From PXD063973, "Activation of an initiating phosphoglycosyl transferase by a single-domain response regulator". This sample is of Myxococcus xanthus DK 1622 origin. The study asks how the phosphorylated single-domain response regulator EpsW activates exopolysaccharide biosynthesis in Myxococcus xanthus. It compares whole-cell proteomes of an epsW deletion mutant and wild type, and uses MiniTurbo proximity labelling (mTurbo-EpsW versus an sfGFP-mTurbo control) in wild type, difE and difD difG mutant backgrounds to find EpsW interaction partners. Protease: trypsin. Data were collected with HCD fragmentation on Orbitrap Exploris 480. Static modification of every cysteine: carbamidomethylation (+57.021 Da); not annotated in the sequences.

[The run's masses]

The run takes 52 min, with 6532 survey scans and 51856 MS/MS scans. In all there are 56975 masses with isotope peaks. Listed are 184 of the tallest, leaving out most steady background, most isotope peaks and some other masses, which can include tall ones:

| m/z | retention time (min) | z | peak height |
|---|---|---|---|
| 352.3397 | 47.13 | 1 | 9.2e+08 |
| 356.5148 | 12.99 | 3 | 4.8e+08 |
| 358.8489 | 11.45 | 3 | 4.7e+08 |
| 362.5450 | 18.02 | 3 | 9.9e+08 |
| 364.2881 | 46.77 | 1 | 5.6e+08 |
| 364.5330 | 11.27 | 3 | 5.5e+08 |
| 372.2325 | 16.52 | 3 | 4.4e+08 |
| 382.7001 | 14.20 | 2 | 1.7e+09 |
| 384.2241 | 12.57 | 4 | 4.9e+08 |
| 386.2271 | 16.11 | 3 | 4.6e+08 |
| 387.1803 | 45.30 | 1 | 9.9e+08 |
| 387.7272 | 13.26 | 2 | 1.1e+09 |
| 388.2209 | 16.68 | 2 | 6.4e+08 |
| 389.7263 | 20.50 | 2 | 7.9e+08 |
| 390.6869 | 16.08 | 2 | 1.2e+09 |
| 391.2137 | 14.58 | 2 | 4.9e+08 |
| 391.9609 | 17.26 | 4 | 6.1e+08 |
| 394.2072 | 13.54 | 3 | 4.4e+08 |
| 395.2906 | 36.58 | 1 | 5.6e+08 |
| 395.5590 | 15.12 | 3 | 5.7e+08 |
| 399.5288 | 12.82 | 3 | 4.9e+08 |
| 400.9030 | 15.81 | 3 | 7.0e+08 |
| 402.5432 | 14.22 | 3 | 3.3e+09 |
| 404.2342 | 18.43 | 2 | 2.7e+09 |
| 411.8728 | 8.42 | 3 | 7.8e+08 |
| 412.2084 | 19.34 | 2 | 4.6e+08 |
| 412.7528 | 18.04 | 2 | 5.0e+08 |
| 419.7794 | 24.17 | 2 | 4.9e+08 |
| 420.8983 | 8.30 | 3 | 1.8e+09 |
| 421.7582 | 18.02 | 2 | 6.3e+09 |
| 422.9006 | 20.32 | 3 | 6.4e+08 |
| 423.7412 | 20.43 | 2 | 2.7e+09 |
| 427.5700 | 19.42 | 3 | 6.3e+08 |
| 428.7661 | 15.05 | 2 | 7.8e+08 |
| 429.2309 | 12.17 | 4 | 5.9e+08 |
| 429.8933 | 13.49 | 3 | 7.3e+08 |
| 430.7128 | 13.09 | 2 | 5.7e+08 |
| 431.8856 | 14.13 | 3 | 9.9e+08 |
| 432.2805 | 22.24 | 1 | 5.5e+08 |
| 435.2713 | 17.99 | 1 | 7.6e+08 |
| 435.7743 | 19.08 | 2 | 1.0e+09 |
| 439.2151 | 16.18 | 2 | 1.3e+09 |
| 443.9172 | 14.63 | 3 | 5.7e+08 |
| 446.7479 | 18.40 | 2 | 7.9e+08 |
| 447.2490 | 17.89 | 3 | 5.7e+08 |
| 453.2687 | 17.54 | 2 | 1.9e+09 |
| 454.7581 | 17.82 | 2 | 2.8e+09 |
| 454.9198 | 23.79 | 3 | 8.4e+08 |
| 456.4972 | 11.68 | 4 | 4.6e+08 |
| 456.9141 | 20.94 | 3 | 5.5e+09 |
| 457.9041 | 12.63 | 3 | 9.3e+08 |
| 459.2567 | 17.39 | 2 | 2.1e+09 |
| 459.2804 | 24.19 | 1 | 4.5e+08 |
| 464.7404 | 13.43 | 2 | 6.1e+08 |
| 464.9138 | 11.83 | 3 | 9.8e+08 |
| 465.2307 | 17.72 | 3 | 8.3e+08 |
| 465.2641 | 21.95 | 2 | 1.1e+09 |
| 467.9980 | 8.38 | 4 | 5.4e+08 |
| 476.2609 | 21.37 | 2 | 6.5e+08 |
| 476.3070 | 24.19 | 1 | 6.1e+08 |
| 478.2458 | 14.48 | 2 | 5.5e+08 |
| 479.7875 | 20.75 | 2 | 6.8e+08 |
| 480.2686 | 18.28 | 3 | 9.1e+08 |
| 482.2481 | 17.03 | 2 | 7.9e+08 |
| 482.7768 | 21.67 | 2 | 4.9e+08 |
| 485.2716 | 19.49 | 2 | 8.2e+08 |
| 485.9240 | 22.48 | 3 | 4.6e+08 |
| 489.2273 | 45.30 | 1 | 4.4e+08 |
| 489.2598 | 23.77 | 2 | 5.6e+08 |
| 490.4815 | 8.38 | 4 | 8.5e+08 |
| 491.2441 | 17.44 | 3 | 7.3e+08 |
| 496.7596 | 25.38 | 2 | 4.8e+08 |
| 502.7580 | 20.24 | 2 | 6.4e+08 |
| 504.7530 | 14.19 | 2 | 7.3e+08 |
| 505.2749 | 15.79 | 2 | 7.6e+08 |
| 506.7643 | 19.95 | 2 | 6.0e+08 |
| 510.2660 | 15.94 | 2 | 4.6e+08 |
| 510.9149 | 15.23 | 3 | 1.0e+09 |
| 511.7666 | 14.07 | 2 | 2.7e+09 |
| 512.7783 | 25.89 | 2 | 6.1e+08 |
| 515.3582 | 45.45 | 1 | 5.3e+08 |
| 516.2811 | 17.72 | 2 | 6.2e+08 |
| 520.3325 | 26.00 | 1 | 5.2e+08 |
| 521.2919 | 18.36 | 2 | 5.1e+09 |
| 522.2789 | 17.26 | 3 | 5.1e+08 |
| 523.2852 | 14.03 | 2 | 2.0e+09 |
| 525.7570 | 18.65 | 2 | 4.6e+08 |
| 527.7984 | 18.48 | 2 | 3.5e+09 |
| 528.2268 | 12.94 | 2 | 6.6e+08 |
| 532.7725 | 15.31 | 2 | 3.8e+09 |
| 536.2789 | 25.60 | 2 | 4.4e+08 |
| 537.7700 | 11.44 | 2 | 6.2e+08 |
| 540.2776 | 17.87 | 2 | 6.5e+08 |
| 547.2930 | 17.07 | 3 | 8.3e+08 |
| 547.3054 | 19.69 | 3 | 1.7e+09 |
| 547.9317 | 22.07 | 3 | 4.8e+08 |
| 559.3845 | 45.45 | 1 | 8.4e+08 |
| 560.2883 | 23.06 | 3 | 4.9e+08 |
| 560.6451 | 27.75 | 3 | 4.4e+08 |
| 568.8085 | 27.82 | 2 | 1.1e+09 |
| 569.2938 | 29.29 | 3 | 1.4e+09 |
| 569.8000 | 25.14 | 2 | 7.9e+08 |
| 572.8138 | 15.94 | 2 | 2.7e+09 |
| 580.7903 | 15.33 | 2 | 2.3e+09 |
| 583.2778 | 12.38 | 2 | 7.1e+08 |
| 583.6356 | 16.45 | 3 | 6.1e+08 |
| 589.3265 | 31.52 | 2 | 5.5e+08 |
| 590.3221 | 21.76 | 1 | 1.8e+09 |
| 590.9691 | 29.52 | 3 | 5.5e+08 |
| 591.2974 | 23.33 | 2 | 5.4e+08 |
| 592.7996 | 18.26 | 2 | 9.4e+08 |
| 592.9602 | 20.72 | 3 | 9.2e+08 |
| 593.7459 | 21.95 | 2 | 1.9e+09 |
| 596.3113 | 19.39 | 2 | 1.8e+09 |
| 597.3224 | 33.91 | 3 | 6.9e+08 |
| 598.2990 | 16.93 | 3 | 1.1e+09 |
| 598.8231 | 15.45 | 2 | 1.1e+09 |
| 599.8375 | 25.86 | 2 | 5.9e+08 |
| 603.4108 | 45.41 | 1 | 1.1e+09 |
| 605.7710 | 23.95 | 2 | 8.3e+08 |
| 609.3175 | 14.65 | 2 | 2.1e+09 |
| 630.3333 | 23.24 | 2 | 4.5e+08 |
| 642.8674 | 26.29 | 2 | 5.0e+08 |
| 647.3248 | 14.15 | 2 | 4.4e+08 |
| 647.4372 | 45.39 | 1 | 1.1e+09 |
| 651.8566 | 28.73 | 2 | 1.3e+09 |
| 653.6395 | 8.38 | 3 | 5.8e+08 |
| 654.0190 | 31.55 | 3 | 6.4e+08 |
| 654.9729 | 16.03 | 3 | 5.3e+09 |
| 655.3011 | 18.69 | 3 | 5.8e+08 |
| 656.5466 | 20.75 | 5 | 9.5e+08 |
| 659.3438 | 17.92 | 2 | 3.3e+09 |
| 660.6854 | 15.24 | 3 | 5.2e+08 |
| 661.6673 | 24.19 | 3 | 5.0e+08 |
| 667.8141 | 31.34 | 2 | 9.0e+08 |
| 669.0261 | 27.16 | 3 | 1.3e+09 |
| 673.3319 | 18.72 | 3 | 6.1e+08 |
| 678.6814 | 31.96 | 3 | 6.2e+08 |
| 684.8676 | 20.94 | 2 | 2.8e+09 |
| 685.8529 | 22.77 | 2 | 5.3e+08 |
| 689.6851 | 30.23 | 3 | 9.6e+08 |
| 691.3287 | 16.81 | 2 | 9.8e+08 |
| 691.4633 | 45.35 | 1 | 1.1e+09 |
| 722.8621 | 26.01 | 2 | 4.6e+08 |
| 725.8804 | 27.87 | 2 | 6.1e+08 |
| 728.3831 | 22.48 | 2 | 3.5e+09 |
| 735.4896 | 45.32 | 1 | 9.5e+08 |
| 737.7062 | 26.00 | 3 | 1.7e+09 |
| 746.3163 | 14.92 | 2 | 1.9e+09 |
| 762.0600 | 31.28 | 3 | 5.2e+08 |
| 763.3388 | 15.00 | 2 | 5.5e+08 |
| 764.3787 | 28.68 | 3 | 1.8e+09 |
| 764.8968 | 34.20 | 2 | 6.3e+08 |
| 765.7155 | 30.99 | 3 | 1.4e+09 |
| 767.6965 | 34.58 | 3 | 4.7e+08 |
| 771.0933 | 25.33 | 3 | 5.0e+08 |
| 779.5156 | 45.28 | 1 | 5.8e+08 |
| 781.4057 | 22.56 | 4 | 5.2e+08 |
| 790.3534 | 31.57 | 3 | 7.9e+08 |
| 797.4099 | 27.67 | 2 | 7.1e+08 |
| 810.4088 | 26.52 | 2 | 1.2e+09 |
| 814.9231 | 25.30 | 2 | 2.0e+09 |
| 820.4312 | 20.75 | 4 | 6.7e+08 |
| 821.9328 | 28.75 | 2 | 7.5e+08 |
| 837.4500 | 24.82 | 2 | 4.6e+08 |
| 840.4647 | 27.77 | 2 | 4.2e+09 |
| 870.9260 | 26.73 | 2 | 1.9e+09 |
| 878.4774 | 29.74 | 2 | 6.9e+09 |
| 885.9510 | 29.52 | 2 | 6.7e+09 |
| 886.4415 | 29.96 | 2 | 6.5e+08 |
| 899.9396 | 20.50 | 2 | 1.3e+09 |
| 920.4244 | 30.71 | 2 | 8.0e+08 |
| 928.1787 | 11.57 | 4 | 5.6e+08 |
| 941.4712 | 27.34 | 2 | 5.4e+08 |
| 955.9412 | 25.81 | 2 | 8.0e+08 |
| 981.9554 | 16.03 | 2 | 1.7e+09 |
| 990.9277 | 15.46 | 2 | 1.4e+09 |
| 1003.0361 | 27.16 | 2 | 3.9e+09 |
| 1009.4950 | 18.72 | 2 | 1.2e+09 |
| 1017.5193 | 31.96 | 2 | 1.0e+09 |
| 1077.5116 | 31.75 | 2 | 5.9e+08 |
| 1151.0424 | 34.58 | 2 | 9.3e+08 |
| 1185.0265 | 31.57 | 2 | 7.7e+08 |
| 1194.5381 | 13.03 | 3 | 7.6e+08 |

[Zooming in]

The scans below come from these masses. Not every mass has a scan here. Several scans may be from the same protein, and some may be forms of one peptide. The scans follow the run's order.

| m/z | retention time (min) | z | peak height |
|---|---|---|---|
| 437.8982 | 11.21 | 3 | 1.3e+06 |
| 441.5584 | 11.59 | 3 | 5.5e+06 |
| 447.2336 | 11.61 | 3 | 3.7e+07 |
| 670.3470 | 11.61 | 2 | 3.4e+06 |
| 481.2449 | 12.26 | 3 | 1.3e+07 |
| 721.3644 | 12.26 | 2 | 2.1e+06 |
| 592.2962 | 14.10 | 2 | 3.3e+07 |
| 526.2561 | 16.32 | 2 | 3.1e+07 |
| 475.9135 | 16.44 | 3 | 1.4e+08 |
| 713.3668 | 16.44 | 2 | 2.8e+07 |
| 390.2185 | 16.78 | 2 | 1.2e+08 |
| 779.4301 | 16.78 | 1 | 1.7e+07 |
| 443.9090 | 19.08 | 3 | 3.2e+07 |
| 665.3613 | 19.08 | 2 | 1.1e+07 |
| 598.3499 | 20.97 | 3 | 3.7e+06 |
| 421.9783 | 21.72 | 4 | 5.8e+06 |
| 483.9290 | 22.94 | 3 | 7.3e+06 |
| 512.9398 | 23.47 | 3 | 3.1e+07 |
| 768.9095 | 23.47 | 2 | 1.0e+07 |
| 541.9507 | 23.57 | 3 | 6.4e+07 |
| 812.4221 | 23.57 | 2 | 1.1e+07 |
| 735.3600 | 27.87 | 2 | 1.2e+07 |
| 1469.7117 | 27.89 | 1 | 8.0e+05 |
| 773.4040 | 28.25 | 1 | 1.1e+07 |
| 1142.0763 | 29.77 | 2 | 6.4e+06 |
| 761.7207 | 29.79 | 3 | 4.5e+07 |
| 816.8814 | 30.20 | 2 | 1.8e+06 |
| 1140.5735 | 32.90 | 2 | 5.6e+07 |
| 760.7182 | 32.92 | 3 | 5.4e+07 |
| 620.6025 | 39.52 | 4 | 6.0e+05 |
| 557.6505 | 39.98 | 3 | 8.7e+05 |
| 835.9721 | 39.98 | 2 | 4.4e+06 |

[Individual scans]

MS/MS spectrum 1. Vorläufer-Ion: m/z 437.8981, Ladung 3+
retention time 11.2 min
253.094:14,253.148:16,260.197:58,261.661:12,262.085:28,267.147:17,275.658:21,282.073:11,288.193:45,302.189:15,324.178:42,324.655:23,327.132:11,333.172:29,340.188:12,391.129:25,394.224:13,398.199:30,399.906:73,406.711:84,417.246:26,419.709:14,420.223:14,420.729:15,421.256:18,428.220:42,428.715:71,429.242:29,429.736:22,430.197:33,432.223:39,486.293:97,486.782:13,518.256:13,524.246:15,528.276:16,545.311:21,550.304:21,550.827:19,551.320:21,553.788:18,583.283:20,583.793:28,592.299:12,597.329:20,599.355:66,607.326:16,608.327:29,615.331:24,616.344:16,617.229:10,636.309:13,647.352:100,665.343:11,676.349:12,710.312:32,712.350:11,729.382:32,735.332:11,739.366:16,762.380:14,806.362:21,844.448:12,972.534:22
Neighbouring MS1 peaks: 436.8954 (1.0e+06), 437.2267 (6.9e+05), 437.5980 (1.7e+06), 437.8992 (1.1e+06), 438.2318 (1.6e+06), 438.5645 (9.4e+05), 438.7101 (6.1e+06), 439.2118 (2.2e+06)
Call: KQGVHDPEFVR (fairly high, 95%)
Protein: Myo-inositol-1-phosphate synthase (MXAN_0452, Q1DF51)
Peak annotations: b5-NH3^2 at 267.147; b5^2 at 275.658; y5^2 at 324.178; b6-NH3^2 at 324.655; b6^2 at 333.172; y3 at 421.256; prec-NH3^3 at 432.223; y9^2 at 528.276; b5 at 550.304; y10-H2O^2 at 583.283; y10-NH3^2 at 583.793; y10^2 at 592.299; y5 at 647.352; b6 at 665.343; b7 at 762.380

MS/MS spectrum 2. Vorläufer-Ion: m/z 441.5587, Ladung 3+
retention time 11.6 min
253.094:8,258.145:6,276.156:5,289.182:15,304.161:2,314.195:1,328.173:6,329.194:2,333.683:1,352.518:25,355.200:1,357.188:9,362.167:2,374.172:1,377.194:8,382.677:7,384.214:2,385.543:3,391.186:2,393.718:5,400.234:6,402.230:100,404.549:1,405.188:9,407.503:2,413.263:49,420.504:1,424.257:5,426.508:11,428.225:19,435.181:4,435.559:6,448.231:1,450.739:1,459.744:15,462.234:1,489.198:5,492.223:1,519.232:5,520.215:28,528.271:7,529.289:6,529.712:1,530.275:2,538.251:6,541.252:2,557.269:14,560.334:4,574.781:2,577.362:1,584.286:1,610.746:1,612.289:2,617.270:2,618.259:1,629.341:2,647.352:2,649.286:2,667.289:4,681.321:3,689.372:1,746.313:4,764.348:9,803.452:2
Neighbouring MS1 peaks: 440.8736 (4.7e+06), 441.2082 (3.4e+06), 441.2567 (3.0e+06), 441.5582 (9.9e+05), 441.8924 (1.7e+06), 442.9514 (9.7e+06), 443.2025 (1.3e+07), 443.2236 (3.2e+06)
Call: [Gln->pyro-Glu]-QGVHDPEFVRR (high, 99%)
Protein: Myo-inositol-1-phosphate synthase (MXAN_0452, Q1DF51)
Peak annotations: int. HD at 253.094; y4^2 at 289.182; y2-NH3 at 314.195; y8^3 at 352.518; int. PEF at 374.172; a4 at 377.194; y9^3 at 385.543; y6-NH3^2 at 393.718; y6^2 at 402.230; y10^3 at 404.549; b4 at 405.188; y3-NH3 at 413.263; prec-H2O^3 at 435.559; y7-H2O^2 at 450.739; y7^2 at 459.744; int. DPEF at 489.198; a5 at 492.223; b5 at 520.215; y8^2 at 528.271; y4-NH3 at 560.334; b10^2 at 574.781; y4 at 577.362; b6 at 617.270; int. PEFVR at 629.341; y5-NH3 at 689.372; b7 at 746.313; y6 at 803.452
Probable second peptide in the scan: RAEAEPEFDEK (3+), giving y2 at 276.156; b3 at 357.188; y3 at 391.186; b4 at 428.225; y4 at 538.251; b5 at 557.269; y6 at 764.348

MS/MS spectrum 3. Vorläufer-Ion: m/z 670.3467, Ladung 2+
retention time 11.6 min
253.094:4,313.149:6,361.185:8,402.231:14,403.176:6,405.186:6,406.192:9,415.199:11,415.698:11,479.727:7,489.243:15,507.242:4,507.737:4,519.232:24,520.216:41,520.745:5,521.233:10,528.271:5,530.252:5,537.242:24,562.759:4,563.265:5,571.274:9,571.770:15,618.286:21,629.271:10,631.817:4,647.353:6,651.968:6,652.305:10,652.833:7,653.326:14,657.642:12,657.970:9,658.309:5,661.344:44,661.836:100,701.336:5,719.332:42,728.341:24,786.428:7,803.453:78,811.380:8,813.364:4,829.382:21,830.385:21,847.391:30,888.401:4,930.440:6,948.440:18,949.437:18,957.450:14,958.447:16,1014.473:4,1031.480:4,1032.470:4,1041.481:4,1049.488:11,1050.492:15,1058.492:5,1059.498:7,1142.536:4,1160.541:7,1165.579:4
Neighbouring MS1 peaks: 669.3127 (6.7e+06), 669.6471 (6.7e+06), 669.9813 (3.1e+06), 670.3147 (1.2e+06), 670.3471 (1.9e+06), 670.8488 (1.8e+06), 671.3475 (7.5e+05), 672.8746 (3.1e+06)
Against scan 2, this peptide measures about 17.02 Da heavier. Recurring here: that scan's y6, y6^2 and y8^2. Moved by the same mass: scan 2's b5 to 537.242.
Call: QGVHDPEFVRR (fairly high, 90%)
Protein: Myo-inositol-1-phosphate synthase (MXAN_0452, Q1DF51)
Peak annotations: y6^2 at 402.231; b4-NH3 at 405.186; b5-H2O at 519.232; b5-NH3 at 520.216; y8^2 at 528.271; b5 at 537.242; prec-H2O^2 at 661.344; prec-NH3^2 at 661.836; y6-NH3 at 786.428; y6 at 803.453; b10 at 1165.579
Probable second peptide in the scan: MDRPEVTQTTQTEQEGR (3+), giving y3 at 361.185; b3 at 403.176; y4 at 489.243; y5 at 618.286; b5 at 629.271; y6 at 719.332; b6 at 728.341; b7 at 829.382; y7 at 847.391; y8 at 948.440; b8 at 957.450; y9 at 1049.488; b9 at 1058.492

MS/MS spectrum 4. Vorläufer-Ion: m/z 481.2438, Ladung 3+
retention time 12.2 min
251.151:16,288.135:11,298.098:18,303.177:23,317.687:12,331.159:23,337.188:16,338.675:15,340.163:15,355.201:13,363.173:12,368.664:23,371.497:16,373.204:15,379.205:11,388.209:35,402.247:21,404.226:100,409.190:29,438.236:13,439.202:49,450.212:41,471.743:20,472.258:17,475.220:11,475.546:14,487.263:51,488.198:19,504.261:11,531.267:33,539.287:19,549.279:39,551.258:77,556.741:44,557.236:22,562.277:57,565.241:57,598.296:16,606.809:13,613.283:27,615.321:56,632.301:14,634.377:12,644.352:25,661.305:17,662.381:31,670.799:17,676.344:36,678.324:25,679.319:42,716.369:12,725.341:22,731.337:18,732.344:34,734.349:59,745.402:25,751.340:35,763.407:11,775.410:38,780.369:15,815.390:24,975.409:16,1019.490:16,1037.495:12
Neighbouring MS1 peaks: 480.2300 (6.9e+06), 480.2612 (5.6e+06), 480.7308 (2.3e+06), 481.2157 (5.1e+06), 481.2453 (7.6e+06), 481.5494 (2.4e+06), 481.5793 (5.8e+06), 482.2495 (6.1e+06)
Call: GHPIGSLTQM[Oxidation]GTAR (fairly high, 90%)
Protein: Myo-inositol-1-phosphate synthase (MXAN_0452, Q1DF51)
Peak annotations: y6-H2O^2 at 331.159; y6^2 at 340.163; b8-H2O^2 at 373.204; y4 at 404.226; y5-CH4SO at 487.263; b6-H2O at 531.267; b6 at 549.279; y5 at 551.258; y12-H2O^2 at 615.321; b7-H2O at 644.352; y6-H2O at 661.305; y6 at 679.319; y7-CH4SO at 716.369; b8-H2O at 745.402; b8 at 763.407; y7 at 780.369; y10-H2O at 1019.490; y10 at 1037.495
Probable second peptide in the scan: TDLHCHLDGSMR (3+), giving y4 at 450.212; y5 at 565.241; y6 at 678.324; y8 at 975.409

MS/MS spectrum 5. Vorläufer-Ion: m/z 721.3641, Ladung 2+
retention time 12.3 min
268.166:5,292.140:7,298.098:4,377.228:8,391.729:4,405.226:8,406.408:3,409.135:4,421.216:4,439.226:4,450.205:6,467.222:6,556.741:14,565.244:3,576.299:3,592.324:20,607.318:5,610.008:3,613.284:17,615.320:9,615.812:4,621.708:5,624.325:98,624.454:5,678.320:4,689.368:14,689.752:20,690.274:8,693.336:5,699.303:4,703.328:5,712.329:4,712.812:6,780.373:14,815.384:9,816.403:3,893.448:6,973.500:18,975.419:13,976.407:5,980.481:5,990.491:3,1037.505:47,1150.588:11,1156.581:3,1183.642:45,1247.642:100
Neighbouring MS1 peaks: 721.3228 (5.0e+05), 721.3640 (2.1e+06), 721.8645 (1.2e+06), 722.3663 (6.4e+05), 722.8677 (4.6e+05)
Call: GHPIGSLTQM[Oxidation]GTAR (fairly high, 90%)
Protein: Myo-inositol-1-phosphate synthase (MXAN_0452, Q1DF51)
Peak annotations: int. PIG at 268.166; b3 at 292.140; a4 at 377.228; b4 at 405.226; y12-CH4SO^2 at 592.324; y12-H2O^2 at 615.320; y12-NH3^2 at 615.812; y12^2 at 624.325; prec-CH4SO^2 at 689.368; y7 at 780.373; y8 at 893.448; y10-CH4SO at 973.500; y9 at 980.481; y10 at 1037.505; y11 at 1150.588; y12-CH4SO at 1183.642; y12 at 1247.642
Probable second peptide in the scan: TDLHCHLDGSMR (2+), giving b4 at 467.222; y5 at 565.244; y6 at 678.320; y7 at 815.384; y8 at 975.419

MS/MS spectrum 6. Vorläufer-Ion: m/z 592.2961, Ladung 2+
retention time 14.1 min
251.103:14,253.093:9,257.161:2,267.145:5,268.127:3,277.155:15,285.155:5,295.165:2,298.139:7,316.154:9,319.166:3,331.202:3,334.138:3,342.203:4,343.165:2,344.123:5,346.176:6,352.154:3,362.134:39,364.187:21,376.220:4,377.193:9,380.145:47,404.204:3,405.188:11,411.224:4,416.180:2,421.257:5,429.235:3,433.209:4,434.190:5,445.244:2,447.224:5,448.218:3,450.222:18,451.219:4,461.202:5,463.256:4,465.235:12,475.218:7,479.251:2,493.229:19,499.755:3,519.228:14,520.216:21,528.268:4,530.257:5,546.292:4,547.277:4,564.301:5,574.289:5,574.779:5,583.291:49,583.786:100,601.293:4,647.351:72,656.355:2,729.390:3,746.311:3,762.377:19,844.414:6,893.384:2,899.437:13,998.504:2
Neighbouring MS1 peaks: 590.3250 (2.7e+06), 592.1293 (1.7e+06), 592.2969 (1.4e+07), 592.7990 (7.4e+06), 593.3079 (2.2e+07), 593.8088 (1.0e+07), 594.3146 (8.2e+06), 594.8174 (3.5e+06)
Relative to scan 1, the neutral mass is about 128.09 Da lighter. The peaks in common include that scan's y3, y5 and y9^2.
Call: QGVHDPEFVR (high, 99%)
Protein: Myo-inositol-1-phosphate synthase (MXAN_0452, Q1DF51)
Peak annotations: int. HD at 253.093; a3 at 257.161; b3-H2O at 267.145; b3-NH3 at 268.127; b3 at 285.155; b4-H2O at 404.204; b4-NH3 at 405.188; y3 at 421.257; y7^2 at 450.222; y8^2 at 499.755; b5-H2O at 519.228; b5-NH3 at 520.216; y9^2 at 528.268; prec-H2O^2 at 583.291; prec-NH3^2 at 583.786; y5 at 647.351; b7-NH3 at 746.311; y6 at 762.377; b8-NH3 at 893.384; y7 at 899.437; y8 at 998.504

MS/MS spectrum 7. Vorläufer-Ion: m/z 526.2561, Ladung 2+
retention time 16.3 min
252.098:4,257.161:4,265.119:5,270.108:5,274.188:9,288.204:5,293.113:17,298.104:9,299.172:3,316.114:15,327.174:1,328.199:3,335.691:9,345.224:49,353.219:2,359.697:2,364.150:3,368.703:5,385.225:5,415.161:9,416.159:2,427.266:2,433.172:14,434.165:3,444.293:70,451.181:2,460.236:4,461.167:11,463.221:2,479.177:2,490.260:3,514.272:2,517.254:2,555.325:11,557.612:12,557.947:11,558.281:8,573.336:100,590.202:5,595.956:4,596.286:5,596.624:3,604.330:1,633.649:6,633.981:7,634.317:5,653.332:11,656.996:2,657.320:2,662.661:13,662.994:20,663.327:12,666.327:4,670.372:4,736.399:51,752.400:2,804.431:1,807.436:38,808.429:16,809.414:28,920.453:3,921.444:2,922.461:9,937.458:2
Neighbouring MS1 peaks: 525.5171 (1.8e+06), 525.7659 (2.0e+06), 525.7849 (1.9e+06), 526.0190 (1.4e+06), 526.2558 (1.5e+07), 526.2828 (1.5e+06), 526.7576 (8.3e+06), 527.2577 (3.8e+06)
Call: EDAYEVAVR (high, 99%)
Protein: Myo-inositol-1-phosphate synthase (MXAN_0452, Q1DF51)
Peak annotations: y2-NH3 at 257.161; int. YE-CO at 265.119; y2 at 274.188; int. YE at 293.113; b3-H2O at 298.104; b3 at 316.114; y3-NH3 at 328.199; y3 at 345.224; y6-H2O^2 at 359.697; int. AYE at 364.150; y6^2 at 368.703; y4-NH3 at 427.266; y4 at 444.293; a4 at 451.181; b4-H2O at 461.167; int. AYEV at 463.221; b4 at 479.177; prec-H2O^2 at 517.254; y5-H2O at 555.325; y5 at 573.336; y6 at 736.399; y7 at 807.436; y8 at 922.461

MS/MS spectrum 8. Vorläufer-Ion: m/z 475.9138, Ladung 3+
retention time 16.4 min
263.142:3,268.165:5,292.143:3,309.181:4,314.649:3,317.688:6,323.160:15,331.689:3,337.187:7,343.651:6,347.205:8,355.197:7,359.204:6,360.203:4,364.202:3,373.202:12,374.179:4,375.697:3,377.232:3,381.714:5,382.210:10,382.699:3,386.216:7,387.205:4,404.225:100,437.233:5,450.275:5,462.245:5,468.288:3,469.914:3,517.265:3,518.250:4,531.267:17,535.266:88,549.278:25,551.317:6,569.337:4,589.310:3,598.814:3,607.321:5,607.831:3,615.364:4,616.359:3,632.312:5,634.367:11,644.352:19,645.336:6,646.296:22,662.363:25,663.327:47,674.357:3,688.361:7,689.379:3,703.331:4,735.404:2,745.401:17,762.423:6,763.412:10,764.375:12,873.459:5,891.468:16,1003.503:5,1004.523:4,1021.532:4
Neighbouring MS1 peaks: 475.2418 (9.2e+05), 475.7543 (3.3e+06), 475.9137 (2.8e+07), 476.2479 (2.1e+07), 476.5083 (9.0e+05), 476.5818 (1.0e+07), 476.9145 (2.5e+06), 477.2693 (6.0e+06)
Against scan 4, the neutral mass is about 15.99 Da lighter. The peaks in common include scan 4's b6, b8 and y4. Moved by the same mass: scan 4's y5 to 535.266, y6 to 663.327, y7 to 764.375.
Call: GHPIGSLTQMGTAR (high, 99%)
Protein: Myo-inositol-1-phosphate synthase (MXAN_0452, Q1DF51)
Peak annotations: int. PIG at 268.165; b3 at 292.143; y6-H2O^2 at 323.160; b7^2 at 331.689; y3 at 347.205; int. PIGS at 355.197; b8-H2O^2 at 373.202; y7-NH3^2 at 374.179; b8^2 at 382.210; y4-H2O at 386.216; y4-NH3 at 387.205; y4 at 404.225; b9-H2O^2 at 437.233; b5 at 462.245; prec-H2O^3 at 469.914; y5-H2O at 517.265; b6-H2O at 531.267; y5 at 535.266; b6 at 549.278; y12-H2O^2 at 607.321; a7 at 634.367; b7-H2O at 644.352; y6-NH3 at 646.296; b7 at 662.363; y6 at 663.327; b8-H2O at 745.401; b8 at 763.412; y7 at 764.375; b9-H2O at 873.459; b9 at 891.468; y10-H2O at 1003.503

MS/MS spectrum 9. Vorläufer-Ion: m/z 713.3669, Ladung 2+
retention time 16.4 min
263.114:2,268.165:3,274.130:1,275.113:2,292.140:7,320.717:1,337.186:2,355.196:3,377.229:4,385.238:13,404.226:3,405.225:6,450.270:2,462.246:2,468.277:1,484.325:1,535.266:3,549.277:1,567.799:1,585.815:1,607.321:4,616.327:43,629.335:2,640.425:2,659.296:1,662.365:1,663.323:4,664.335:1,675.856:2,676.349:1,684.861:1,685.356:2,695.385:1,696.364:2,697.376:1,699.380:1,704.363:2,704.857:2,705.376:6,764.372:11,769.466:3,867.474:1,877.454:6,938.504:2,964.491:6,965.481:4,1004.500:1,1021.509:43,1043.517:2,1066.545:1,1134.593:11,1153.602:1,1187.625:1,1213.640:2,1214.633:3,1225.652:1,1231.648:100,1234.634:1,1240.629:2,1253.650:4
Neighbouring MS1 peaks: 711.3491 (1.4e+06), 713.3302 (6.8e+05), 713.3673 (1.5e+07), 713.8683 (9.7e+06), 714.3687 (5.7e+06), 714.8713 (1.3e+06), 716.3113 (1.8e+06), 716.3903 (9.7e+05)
Same neutral mass as scan 8, at another charge and at about the same time. Shared peaks include scan 8's b3, b5, b6, b7, y4, y5, y6 and y7.
Call: GHPIGSLTQMGTAR (high, 99%)
Protein: Myo-inositol-1-phosphate synthase (MXAN_0452, Q1DF51)
Peak annotations: int. PIG at 268.165; b3-H2O at 274.130; b3 at 292.140; int. PIGS at 355.196; a4 at 377.229; y4 at 404.226; b4 at 405.225; b5 at 462.246; y5 at 535.266; b6 at 549.277; y11^2 at 567.799; y12-H2O^2 at 607.321; y12^2 at 616.327; b7 at 662.365; y6 at 663.323; y13-H2O^2 at 675.856; y13-NH3^2 at 676.349; y13^2 at 684.861; y13^2 isotope at 685.356; prec-H2O^2 at 704.363; prec-NH3^2 at 704.857; y7 at 764.372; y8 at 877.454; y9 at 964.491; b10-H2O at 1004.500; y10 at 1021.509; y11 at 1134.593; y12-H2O at 1213.640; y12-H2O isotope at 1214.633; y12 at 1231.648

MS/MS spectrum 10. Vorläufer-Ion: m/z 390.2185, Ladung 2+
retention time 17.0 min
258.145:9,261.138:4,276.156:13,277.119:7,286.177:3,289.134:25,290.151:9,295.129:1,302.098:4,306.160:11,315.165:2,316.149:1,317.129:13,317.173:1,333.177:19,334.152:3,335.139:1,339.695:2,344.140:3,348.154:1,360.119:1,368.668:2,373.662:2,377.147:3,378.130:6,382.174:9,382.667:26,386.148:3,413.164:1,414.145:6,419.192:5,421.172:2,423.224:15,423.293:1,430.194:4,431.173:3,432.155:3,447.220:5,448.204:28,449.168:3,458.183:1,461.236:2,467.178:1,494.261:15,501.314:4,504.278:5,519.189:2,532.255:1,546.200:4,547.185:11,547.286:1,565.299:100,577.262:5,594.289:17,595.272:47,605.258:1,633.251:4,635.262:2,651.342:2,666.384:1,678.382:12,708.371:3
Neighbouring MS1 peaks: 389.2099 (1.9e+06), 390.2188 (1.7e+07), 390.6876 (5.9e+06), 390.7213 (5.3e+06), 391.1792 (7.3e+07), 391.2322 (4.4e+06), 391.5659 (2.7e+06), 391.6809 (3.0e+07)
Call: TLAAFEK (high, 99%)
Protein: Myo-inositol-1-phosphate synthase (MXAN_0452, Q1DF51)
Peak annotations: y2-H2O at 258.145; y2 at 276.156; b3 at 286.177; int. AAF at 290.151; y6^2 at 339.695; int. AFE at 348.154; int. AAFE at 419.192; y3 at 423.224; y4 at 494.261; b5 at 504.278; y5-H2O at 547.286; y5 at 565.299; y6 at 678.382

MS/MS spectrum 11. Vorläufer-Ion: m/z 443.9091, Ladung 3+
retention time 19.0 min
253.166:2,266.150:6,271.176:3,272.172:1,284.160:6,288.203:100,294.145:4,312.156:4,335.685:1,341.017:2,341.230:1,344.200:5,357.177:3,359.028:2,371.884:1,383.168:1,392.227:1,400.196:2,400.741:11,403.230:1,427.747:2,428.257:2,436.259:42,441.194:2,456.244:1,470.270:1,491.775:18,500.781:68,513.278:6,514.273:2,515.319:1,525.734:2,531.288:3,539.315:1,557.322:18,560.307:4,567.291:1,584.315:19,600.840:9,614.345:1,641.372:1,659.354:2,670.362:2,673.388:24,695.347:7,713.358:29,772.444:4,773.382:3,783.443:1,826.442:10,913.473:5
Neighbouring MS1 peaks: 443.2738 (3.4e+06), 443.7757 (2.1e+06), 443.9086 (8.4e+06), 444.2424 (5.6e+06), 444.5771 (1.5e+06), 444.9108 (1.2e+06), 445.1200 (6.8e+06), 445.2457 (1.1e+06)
Call: ESIEALRQDIR (high, 99%)
Protein: Myo-inositol-1-phosphate synthase (MXAN_0452, Q1DF51)
Peak annotations: y4^2 at 266.150; y2-NH3 at 271.176; y2 at 288.203; b3-H2O at 312.156; y5-NH3^2 at 335.685; int. ALR at 341.230; y5^2 at 344.200; int. QDI at 357.177; y9^3 at 371.884; y6-NH3^2 at 392.227; int. RQD at 400.196; y6^2 at 400.741; y3 at 403.230; y7-NH3^2 at 427.747; y7^2 at 436.259; b4-H2O at 441.194; int. EALR at 470.270; y8-H2O^2 at 491.775; y8^2 at 500.781; y4-H2O at 513.278; y4 at 531.288; y9^2 at 557.322; y10^2 at 600.840; y5-NH3 at 670.362; y6-NH3 at 783.443

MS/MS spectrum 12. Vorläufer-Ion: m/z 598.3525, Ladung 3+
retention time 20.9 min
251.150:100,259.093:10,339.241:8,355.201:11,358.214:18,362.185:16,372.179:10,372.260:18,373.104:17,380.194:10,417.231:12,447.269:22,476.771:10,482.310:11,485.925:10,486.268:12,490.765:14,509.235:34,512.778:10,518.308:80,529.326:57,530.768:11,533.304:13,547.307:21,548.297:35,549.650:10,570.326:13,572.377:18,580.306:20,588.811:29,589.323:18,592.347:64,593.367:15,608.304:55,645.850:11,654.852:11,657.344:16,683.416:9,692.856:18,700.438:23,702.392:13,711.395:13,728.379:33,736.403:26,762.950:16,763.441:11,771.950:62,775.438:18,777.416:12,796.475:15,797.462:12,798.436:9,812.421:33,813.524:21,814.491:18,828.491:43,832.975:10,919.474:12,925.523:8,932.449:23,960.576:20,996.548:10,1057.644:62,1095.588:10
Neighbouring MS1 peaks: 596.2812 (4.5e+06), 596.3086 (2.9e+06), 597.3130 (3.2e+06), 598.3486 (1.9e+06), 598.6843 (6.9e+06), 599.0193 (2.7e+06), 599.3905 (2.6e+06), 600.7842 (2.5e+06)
Call: HLEEVKPFLQSIKPK (fairly high, 90%)
Protein: Myo-inositol-1-phosphate synthase (MXAN_0452, Q1DF51)
Peak annotations: b2 at 251.150; int. EE at 259.093; int. IKP at 339.241; int. PFL at 358.214; b3-H2O at 362.185; int. LEE at 372.179; y3 at 372.260; b3 at 380.194; b7^2 at 417.231; int. PFLQ at 486.268; b8^2 at 490.765; b4 at 509.235; y9^2 at 529.326; b9^2 at 547.307; y5 at 572.377; a5 at 580.306; prec-H2O^3 at 592.347; y10^2 at 593.367; b5 at 608.304; b11-H2O^2 at 645.850; b11^2 at 654.852; y6-NH3 at 683.416; y6 at 700.438; b12-H2O^2 at 702.392; b12^2 at 711.395; b6 at 736.403; y13-H2O^2 at 762.950; y13-NH3^2 at 763.441; y13^2 at 771.950; b13^2 at 775.438; y7 at 813.524; y14^2 at 828.491; y9 at 1057.644

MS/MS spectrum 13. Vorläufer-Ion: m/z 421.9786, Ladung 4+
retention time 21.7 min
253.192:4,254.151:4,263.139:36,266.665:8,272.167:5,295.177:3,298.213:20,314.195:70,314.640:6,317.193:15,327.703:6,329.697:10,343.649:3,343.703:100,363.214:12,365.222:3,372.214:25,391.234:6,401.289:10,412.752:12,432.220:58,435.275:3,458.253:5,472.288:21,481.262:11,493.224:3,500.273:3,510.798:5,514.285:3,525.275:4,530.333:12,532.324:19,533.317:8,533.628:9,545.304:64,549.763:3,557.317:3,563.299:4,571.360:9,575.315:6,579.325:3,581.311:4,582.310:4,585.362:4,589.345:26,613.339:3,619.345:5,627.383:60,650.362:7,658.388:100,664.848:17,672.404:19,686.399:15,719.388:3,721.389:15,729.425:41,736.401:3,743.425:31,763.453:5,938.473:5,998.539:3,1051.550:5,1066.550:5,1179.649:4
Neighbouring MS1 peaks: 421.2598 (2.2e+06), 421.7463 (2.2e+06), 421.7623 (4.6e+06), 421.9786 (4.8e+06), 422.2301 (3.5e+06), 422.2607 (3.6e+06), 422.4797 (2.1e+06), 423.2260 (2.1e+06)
Call: SGVLSDKHLEEVKPF (fairly high, 85%)
Protein: Myo-inositol-1-phosphate synthase (MXAN_0452, Q1DF51)
Peak annotations: y2 at 263.139; y3 at 391.234; y12^3 at 481.262; y13^3 at 514.285; y5 at 619.345; y11^2 at 664.848; y12^2 at 721.389; y8 at 998.539; b10 at 1066.550

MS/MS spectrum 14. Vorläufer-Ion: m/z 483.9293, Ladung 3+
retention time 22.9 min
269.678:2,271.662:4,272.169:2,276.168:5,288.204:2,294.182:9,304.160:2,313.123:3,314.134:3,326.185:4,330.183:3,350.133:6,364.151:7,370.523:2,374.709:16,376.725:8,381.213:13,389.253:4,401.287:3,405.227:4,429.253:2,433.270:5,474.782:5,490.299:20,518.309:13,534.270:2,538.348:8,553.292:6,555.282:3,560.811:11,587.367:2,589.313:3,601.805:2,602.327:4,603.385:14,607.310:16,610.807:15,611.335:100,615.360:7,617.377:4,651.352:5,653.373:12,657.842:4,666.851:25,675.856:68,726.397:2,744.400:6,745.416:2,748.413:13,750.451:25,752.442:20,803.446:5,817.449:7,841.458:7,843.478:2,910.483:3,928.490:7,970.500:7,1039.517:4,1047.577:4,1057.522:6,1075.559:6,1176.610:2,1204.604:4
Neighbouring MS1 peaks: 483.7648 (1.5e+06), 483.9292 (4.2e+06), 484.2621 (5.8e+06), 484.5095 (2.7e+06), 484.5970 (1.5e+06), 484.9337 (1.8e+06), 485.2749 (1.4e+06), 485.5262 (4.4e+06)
Call: VETFRPLPESFK (high, 99%)
Protein: Myo-inositol-1-phosphate synthase (MXAN_0452, Q1DF51)
Peak annotations: y2-H2O at 276.168; y2 at 294.182; y5^2 at 304.160; int. PES at 314.134; int. ESF at 364.151; y3 at 381.213; int. TFR at 405.227; int. ETFR at 534.270; y9^2 at 560.811; y10-H2O^2 at 602.327; y5 at 607.310; y10^2 at 611.335; y11-H2O^2 at 666.851; y11^2 at 675.856; y7 at 817.449; b7 at 843.478

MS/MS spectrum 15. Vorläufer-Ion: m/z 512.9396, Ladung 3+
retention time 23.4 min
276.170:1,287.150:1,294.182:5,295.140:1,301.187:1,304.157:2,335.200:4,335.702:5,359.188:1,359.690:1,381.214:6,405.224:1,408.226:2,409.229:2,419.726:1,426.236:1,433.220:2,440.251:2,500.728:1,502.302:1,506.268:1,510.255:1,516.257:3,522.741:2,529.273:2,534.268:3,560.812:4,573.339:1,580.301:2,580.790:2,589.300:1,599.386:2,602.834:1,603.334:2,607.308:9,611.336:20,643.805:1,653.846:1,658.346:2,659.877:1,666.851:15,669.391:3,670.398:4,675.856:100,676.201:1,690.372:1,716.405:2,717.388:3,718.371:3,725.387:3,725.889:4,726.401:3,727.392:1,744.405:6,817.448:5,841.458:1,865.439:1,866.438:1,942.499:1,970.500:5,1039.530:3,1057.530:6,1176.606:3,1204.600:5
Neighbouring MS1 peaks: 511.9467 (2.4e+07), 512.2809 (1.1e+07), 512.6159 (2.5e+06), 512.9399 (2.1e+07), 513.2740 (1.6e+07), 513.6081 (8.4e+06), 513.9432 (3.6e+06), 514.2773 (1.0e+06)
Compared with scan 14, the neutral mass is about 87.03 Da heavier. Shared peaks include that scan's y2, y3, y5, y5^2, y7, y9^2, y10^2 and y11^2.
Call: SVETFRPLPESFK (high, 99%)
Protein: Myo-inositol-1-phosphate synthase (MXAN_0452, Q1DF51)
Peak annotations: y2-H2O at 276.170; y2 at 294.182; y5^2 at 304.157; y3 at 381.214; int. TFR at 405.224; y7^2 at 409.229; y4 at 510.255; int. ETFR at 534.268; y9^2 at 560.812; y5-H2O at 589.300; y5 at 607.308; y10^2 at 611.336; y11-H2O^2 at 666.851; y11^2 at 675.856; y12^2 at 725.387; y12^2 isotope at 725.889; y7 at 817.448

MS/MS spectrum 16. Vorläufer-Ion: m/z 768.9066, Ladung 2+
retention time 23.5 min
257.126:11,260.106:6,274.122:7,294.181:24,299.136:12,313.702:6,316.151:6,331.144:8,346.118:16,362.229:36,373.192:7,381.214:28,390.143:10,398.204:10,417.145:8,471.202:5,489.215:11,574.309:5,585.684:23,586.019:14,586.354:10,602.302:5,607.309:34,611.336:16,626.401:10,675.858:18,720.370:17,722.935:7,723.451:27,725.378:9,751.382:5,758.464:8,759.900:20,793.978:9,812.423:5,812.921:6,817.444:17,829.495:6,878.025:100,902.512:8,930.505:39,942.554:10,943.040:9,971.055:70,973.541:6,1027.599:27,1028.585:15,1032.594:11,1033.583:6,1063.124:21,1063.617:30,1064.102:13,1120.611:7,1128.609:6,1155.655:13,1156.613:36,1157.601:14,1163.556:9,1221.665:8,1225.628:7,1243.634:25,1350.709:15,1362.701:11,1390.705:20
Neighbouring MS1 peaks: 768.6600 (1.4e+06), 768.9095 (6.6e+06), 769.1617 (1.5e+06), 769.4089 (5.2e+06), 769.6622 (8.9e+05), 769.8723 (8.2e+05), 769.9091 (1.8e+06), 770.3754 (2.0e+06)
The same neutral mass as scan 15, in a different charge state and at about the same time. Shared peaks include scan 15's y2, y3, y5, y7, y10^2 and y11^2.
Call: SVETFRPLPESFK (high, 99%)
Protein: Myo-inositol-1-phosphate synthase (MXAN_0452, Q1DF51)
Peak annotations: y2 at 294.181; b3 at 316.151; y3 at 381.214; y5 at 607.309; y10^2 at 611.336; y11^2 at 675.858; b6 at 720.370; prec-H2O^2 at 759.900; y7 at 817.444; a8 at 902.512; b8 at 930.505; y8 at 973.541; y9 at 1120.611; y10 at 1221.665; b11-H2O at 1225.628; b11 at 1243.634; y11 at 1350.709; a12 at 1362.701; b12 at 1390.705

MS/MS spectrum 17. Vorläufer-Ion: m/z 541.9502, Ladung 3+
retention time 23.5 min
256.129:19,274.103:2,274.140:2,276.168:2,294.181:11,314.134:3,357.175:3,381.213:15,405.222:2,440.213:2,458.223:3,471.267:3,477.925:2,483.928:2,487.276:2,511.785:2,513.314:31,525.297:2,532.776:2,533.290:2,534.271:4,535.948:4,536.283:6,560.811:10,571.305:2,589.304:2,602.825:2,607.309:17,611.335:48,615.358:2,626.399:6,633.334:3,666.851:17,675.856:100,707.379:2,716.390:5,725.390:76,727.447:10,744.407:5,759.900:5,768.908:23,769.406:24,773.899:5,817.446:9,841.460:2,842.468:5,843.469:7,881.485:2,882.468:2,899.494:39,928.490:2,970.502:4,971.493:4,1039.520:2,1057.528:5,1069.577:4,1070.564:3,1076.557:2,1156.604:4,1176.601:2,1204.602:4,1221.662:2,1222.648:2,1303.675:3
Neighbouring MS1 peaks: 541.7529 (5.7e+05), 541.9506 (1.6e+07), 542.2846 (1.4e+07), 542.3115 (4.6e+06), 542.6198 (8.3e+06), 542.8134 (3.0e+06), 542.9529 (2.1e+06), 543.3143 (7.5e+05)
Against scan 16, the neutral mass is about 87.03 Da heavier. The peaks in common include that scan's y2, y3, y5, y7, y10, y10^2 and y11^2.
Call: SSVETFRPLPESFK (high, 99%)
Protein: Myo-inositol-1-phosphate synthase (MXAN_0452, Q1DF51)
Peak annotations: b3-H2O at 256.129; b3 at 274.140; y2-H2O at 276.168; y2 at 294.181; int. PES at 314.134; y3 at 381.213; int. TFR at 405.222; y12^3 at 483.928; y8^2 at 487.276; int. ETFR at 534.271; prec-H2O^3 at 535.948; prec-H2O^3 isotope at 536.283; y9^2 at 560.811; y10-NH3^2 at 602.825; y5 at 607.309; y10^2 at 611.335; y11-H2O^2 at 666.851; y11^2 at 675.856; y12-H2O^2 at 716.390; y12^2 at 725.390; y13-H2O^2 at 759.900; y13^2 at 768.908; y13^2 isotope at 769.406; y7 at 817.446; y10 at 1221.662

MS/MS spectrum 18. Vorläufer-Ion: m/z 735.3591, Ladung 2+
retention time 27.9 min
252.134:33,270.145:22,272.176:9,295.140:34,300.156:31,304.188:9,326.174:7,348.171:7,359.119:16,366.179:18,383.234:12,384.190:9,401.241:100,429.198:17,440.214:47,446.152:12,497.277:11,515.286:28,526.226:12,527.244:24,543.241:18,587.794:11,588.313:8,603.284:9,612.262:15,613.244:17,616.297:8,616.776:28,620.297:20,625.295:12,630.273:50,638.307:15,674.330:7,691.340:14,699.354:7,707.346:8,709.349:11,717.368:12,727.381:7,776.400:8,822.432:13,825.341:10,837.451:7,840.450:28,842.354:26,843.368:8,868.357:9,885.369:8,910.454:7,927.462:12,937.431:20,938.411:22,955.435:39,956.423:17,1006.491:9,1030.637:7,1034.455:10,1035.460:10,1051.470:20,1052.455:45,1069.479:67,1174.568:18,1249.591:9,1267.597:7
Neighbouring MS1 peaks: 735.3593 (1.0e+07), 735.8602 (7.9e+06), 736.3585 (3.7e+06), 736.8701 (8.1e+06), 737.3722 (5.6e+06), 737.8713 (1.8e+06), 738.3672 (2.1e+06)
Call: ALDENSPDINPTAL (high, 99%)
Protein: Myo-inositol-1-phosphate synthase (MXAN_0452, Q1DF51)
Peak annotations: int. PTA-H2O at 252.134; int. PTA at 270.145; b3 at 300.156; y3 at 304.188; int. PDI at 326.174; int. DEN at 359.119; y4-H2O at 383.234; int. NPTA at 384.190; y4 at 401.241; b4 at 429.198; int. PDIN at 440.214; int. DENS at 446.152; y5-H2O at 497.277; y5 at 515.286; b5 at 543.241; b6-H2O at 612.262; b6-NH3 at 613.244; b6 at 630.273; y8-H2O at 822.432; y8 at 840.450; b8 at 842.354; y9-NH3 at 910.454; b9-H2O at 937.431; b9-NH3 at 938.411; b9 at 955.435; b10-H2O at 1051.470; b10-NH3 at 1052.455; b10 at 1069.479

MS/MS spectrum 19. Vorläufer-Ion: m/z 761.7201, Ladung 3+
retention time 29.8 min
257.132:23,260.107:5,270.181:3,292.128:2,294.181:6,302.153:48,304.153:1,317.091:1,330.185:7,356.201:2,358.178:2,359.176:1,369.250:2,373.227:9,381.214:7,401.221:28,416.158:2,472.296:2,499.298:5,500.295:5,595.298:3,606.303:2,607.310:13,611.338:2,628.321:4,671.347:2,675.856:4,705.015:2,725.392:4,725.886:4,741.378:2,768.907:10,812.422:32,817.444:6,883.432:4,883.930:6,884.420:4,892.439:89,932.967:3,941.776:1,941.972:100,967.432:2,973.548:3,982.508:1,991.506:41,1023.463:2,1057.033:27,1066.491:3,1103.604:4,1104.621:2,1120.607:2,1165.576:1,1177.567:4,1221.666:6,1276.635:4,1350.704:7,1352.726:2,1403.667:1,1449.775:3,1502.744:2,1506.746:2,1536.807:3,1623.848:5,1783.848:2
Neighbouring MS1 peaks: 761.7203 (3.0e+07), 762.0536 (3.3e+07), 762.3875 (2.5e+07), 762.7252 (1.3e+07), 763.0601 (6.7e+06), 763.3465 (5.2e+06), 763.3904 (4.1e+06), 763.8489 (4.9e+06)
Compared with scan 17, this peptide measures about 659.31 Da heavier. Shared peaks include scan 17's y3, y5, y7, y10, y10^2, y11^2, y12^2 and y13^2.
Call: AVMVVCSSVETFRPLPESFK (high, 99%)
Protein: Myo-inositol-1-phosphate synthase (MXAN_0452, Q1DF51)
Peak annotations: int. VC at 260.107; y2 at 294.181; b3 at 302.153; int. VMV at 330.185; int. VVC at 359.176; a4 at 373.227; y3 at 381.214; b4 at 401.221; a5 at 472.296; b5 at 500.295; y5 at 607.310; y10^2 at 611.338; y11^2 at 675.856; y12^2 at 725.392; y13^2 at 768.907; y14^2 at 812.422; y7 at 817.444; y15-H2O^2 at 883.432; y15-NH3^2 at 883.930; y15^2 at 892.439; y16-H2O^2 at 932.967; y16^2 at 941.972; y8 at 973.548; y17-H2O^2 at 982.508; y17^2 at 991.506; y18^2 at 1057.033; y9 at 1120.607; y10 at 1221.666; y11 at 1350.704; y12 at 1449.775; y13 at 1536.807; y14 at 1623.848

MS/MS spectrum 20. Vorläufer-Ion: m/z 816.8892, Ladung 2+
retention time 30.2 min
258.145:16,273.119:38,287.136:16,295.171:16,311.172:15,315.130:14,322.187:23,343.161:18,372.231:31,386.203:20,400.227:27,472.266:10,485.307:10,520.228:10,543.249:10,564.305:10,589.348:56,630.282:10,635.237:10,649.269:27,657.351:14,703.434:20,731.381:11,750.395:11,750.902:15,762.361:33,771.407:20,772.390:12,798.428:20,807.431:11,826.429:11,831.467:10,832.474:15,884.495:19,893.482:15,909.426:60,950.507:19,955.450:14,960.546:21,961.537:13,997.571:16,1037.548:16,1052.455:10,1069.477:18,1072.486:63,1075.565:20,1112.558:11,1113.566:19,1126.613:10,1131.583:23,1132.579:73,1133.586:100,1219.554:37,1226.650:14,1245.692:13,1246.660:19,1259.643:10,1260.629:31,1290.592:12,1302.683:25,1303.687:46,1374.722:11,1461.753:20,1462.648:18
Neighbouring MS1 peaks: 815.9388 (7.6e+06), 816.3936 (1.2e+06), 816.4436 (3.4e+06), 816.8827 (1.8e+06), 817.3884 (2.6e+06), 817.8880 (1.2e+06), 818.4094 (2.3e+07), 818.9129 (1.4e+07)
Compared with scan 18, the neutral mass is about 163.06 Da heavier. Shared peaks include that scan's b5, b6, b9 and b10. Moved by the same mass: that scan's y4 to 564.305 (y5 here).
Call: ALDENSPDINPTALY (medium, 75%)
Protein: Myo-inositol-1-phosphate synthase (MXAN_0452, Q1DF51), if the peptide is right
Peak annotations: y2 at 295.171; b5 at 543.249; y5 at 564.305; b6 at 630.282; b9 at 955.450; b10-NH3 at 1052.455; b10 at 1069.477

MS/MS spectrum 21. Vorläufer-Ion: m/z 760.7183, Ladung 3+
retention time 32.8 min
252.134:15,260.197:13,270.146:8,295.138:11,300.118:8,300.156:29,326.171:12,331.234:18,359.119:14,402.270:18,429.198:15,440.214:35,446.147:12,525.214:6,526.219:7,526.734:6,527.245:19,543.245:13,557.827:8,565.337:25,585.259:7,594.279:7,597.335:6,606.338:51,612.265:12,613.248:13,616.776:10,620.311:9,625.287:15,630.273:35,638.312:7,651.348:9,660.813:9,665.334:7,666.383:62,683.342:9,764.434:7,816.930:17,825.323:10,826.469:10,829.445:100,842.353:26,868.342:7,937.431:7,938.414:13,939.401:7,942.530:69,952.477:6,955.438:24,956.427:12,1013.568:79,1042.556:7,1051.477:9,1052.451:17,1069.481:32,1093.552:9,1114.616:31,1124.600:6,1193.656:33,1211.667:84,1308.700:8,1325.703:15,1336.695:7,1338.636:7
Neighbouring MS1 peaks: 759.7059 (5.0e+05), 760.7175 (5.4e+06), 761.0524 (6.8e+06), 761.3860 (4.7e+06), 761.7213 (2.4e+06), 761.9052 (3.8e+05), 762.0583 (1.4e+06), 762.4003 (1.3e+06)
Compared with scan 18, this peptide measures about 810.43 Da heavier. Recurring here: scan 18's b3, b4, b5, b6, b8, b9 and b10. Shifted by that mass: scan 18's y3 to 1114.616 (y10 here), y4 to 1211.667 (y11 here), y5 to 1325.703 (y12 here).
Call: ALDENSPDINPTALYTYAAIK (high, 99%)
Protein: Myo-inositol-1-phosphate synthase (MXAN_0452, Q1DF51)
Peak annotations: int. PTA-H2O at 252.134; y2 at 260.197; int. PTA at 270.146; int. SPD at 300.118; b3 at 300.156; int. PDI at 326.171; y3 at 331.234; int. DEN at 359.119; y4 at 402.270; b4 at 429.198; int. PDIN at 440.214; b5-NH3 at 526.219; b5 at 543.245; y5 at 565.337; y11-H2O^2 at 597.335; y11^2 at 606.338; b6-H2O at 612.265; b6-NH3 at 613.248; b6 at 630.273; int. PDINPT at 638.312; y6 at 666.383; y15-H2O^2 at 816.930; b8-NH3 at 825.323; y7 at 829.445; b8 at 842.353; b9-H2O at 937.431; b9-NH3 at 938.414; y8 at 942.530; b9 at 955.438; y9 at 1013.568; b10-H2O at 1051.477; b10-NH3 at 1052.451; b10 at 1069.481; y10 at 1114.616; y11-H2O at 1193.656; y11 at 1211.667; y12 at 1325.703

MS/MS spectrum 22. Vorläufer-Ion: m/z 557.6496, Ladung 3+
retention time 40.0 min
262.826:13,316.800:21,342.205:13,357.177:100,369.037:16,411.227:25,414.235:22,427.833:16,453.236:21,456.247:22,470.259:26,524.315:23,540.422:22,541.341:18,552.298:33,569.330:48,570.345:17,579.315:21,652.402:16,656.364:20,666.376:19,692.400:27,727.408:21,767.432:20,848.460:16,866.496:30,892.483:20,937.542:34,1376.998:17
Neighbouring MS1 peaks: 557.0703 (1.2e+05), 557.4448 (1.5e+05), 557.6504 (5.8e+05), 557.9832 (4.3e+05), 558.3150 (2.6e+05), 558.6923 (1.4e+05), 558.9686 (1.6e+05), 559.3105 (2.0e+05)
Call: LNELVPLAELKDVAF (high, 99%)
Protein: Myo-inositol-1-phosphate synthase (MXAN_0452, Q1DF51)
Peak annotations: int. ELV at 342.205; b3 at 357.177; y7^2 at 411.227; int. KDVA at 414.235; b4-NH3 at 453.236; int. NELV at 456.247; b4 at 470.259; b5-NH3 at 552.298; b5 at 569.330; y5 at 579.315; int. PLAELK at 652.402; b6 at 666.376; y6 at 692.400; y8 at 892.483

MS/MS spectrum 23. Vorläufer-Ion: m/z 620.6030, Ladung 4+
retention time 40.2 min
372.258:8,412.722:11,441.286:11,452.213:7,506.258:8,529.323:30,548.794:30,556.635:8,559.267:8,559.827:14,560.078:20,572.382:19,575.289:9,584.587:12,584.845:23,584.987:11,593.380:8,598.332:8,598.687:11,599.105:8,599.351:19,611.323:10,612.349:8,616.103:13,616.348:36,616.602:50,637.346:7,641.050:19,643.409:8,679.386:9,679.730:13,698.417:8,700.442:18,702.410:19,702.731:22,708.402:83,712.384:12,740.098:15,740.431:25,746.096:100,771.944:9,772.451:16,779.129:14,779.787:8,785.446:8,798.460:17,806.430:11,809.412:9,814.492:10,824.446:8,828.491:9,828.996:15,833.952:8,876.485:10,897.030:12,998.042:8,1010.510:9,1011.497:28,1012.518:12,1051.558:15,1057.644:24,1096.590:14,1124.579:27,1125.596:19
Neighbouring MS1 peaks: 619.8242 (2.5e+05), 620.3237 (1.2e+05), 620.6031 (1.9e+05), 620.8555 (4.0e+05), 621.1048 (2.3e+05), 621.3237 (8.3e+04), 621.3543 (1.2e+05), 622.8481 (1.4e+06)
Against scan 12, the neutral mass is about 686.35 Da heavier. Shared peaks include scan 12's y3, y5, y6, y9, y9^2, y10^2, y13^2 and y14^2. Shifted by that mass, divided by the ion's charge: scan 12's b8^2 to 833.952 (b15^2 here), b11^2 to 998.042 (b18^2 here).
Call: SGVLSDKHLEEVKPFLQSIKPK (high, 99%)
Protein: Myo-inositol-1-phosphate synthase (MXAN_0452, Q1DF51)
Peak annotations: y3 at 372.258; b8^2 at 412.722; y9^2 at 529.323; b6 at 559.267; y19^4 at 559.827; y19^4 isotope at 560.078; y5 at 572.382; y10^2 at 593.380; prec-H2O^4 at 616.103; prec-NH3^4 at 616.348; prec-NH3^4 isotope at 616.602; y16^3 at 641.050; y17^3 at 679.386; y12-H2O^2 at 698.417; y6 at 700.442; y18^3 at 708.402; b20^3 at 746.096; y13^2 at 771.944; y13^2 isotope at 772.451; y20^3 at 779.129; b8-H2O at 806.430; b8 at 824.446; y14^2 at 828.491; y14^2 isotope at 828.996; b15^2 at 833.952; y15^2 at 897.030; b18^2 at 998.042; y9 at 1057.644

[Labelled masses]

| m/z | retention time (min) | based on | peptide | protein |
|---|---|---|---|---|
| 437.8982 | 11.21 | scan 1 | KQGVHDPEFVR | Myo-inositol-1-phosphate synthase (Q1DF51) |
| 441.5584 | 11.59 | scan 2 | [Gln->pyro-Glu]-QGVHDPEFVRR | Myo-inositol-1-phosphate synthase (Q1DF51) |
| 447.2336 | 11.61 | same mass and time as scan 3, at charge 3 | QGVHDPEFVRR | Myo-inositol-1-phosphate synthase (Q1DF51) |
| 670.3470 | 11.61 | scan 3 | QGVHDPEFVRR | Myo-inositol-1-phosphate synthase (Q1DF51) |
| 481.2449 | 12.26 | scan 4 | GHPIGSLTQM[Oxidation]GTAR | Myo-inositol-1-phosphate synthase (Q1DF51) |
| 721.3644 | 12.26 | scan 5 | GHPIGSLTQM[Oxidation]GTAR | Myo-inositol-1-phosphate synthase (Q1DF51) |
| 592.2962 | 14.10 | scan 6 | QGVHDPEFVR | Myo-inositol-1-phosphate synthase (Q1DF51) |
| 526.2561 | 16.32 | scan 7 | EDAYEVAVR | Myo-inositol-1-phosphate synthase (Q1DF51) |
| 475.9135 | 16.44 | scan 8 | GHPIGSLTQMGTAR | Myo-inositol-1-phosphate synthase (Q1DF51) |
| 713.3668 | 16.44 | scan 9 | GHPIGSLTQMGTAR | Myo-inositol-1-phosphate synthase (Q1DF51) |
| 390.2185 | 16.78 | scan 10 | TLAAFEK | Myo-inositol-1-phosphate synthase (Q1DF51) |
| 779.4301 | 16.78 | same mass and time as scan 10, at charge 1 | TLAAFEK | Myo-inositol-1-phosphate synthase (Q1DF51) |
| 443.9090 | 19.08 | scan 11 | ESIEALRQDIR | Myo-inositol-1-phosphate synthase (Q1DF51) |
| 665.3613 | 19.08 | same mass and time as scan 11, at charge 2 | ESIEALRQDIR | Myo-inositol-1-phosphate synthase (Q1DF51) |
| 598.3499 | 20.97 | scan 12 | HLEEVKPFLQSIKPK | Myo-inositol-1-phosphate synthase (Q1DF51) |
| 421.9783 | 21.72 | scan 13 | SGVLSDKHLEEVKPF | Myo-inositol-1-phosphate synthase (Q1DF51) |
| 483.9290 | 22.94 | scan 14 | VETFRPLPESFK | Myo-inositol-1-phosphate synthase (Q1DF51) |
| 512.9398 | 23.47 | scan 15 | SVETFRPLPESFK | Myo-inositol-1-phosphate synthase (Q1DF51) |
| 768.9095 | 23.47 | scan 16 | SVETFRPLPESFK | Myo-inositol-1-phosphate synthase (Q1DF51) |
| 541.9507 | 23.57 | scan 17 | SSVETFRPLPESFK | Myo-inositol-1-phosphate synthase (Q1DF51) |
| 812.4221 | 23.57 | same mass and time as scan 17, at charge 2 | SSVETFRPLPESFK | Myo-inositol-1-phosphate synthase (Q1DF51) |
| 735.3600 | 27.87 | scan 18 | ALDENSPDINPTAL | Myo-inositol-1-phosphate synthase (Q1DF51) |
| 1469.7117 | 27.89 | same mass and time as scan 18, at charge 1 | ALDENSPDINPTAL | Myo-inositol-1-phosphate synthase (Q1DF51) |
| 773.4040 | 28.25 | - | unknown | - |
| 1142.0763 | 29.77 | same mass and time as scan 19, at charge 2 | AVMVVCSSVETFRPLPESFK | Myo-inositol-1-phosphate synthase (Q1DF51) |
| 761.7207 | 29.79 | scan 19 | AVMVVCSSVETFRPLPESFK | Myo-inositol-1-phosphate synthase (Q1DF51) |
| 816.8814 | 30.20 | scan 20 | ALDENSPDINPTALY (uncertain) | Myo-inositol-1-phosphate synthase (Q1DF51), if the peptide is right |
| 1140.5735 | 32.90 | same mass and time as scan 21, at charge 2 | ALDENSPDINPTALYTYAAIK | Myo-inositol-1-phosphate synthase (Q1DF51) |
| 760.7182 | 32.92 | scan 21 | ALDENSPDINPTALYTYAAIK | Myo-inositol-1-phosphate synthase (Q1DF51) |
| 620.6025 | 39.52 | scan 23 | SGVLSDKHLEEVKPFLQSIKPK | Myo-inositol-1-phosphate synthase (Q1DF51) |
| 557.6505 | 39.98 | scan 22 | LNELVPLAELKDVAF | Myo-inositol-1-phosphate synthase (Q1DF51) |
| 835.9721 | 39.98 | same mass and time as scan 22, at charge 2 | LNELVPLAELKDVAF | Myo-inositol-1-phosphate synthase (Q1DF51) |

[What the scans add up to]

- Scans 1, 2, 3, 4, 5, 6, 7, 8, 9, 10, 11, 12, 13, 14, 15, 16, 17, 18, 19, 21, 22 and 23: 17 peptides of Myo-inositol-1-phosphate synthase (MXAN_0452, Q1DF51). These scans cover residues 40-53, 65-79, 87-128, 142-152 and 163-210 of its 444 residues. Scan 20 may belong here too.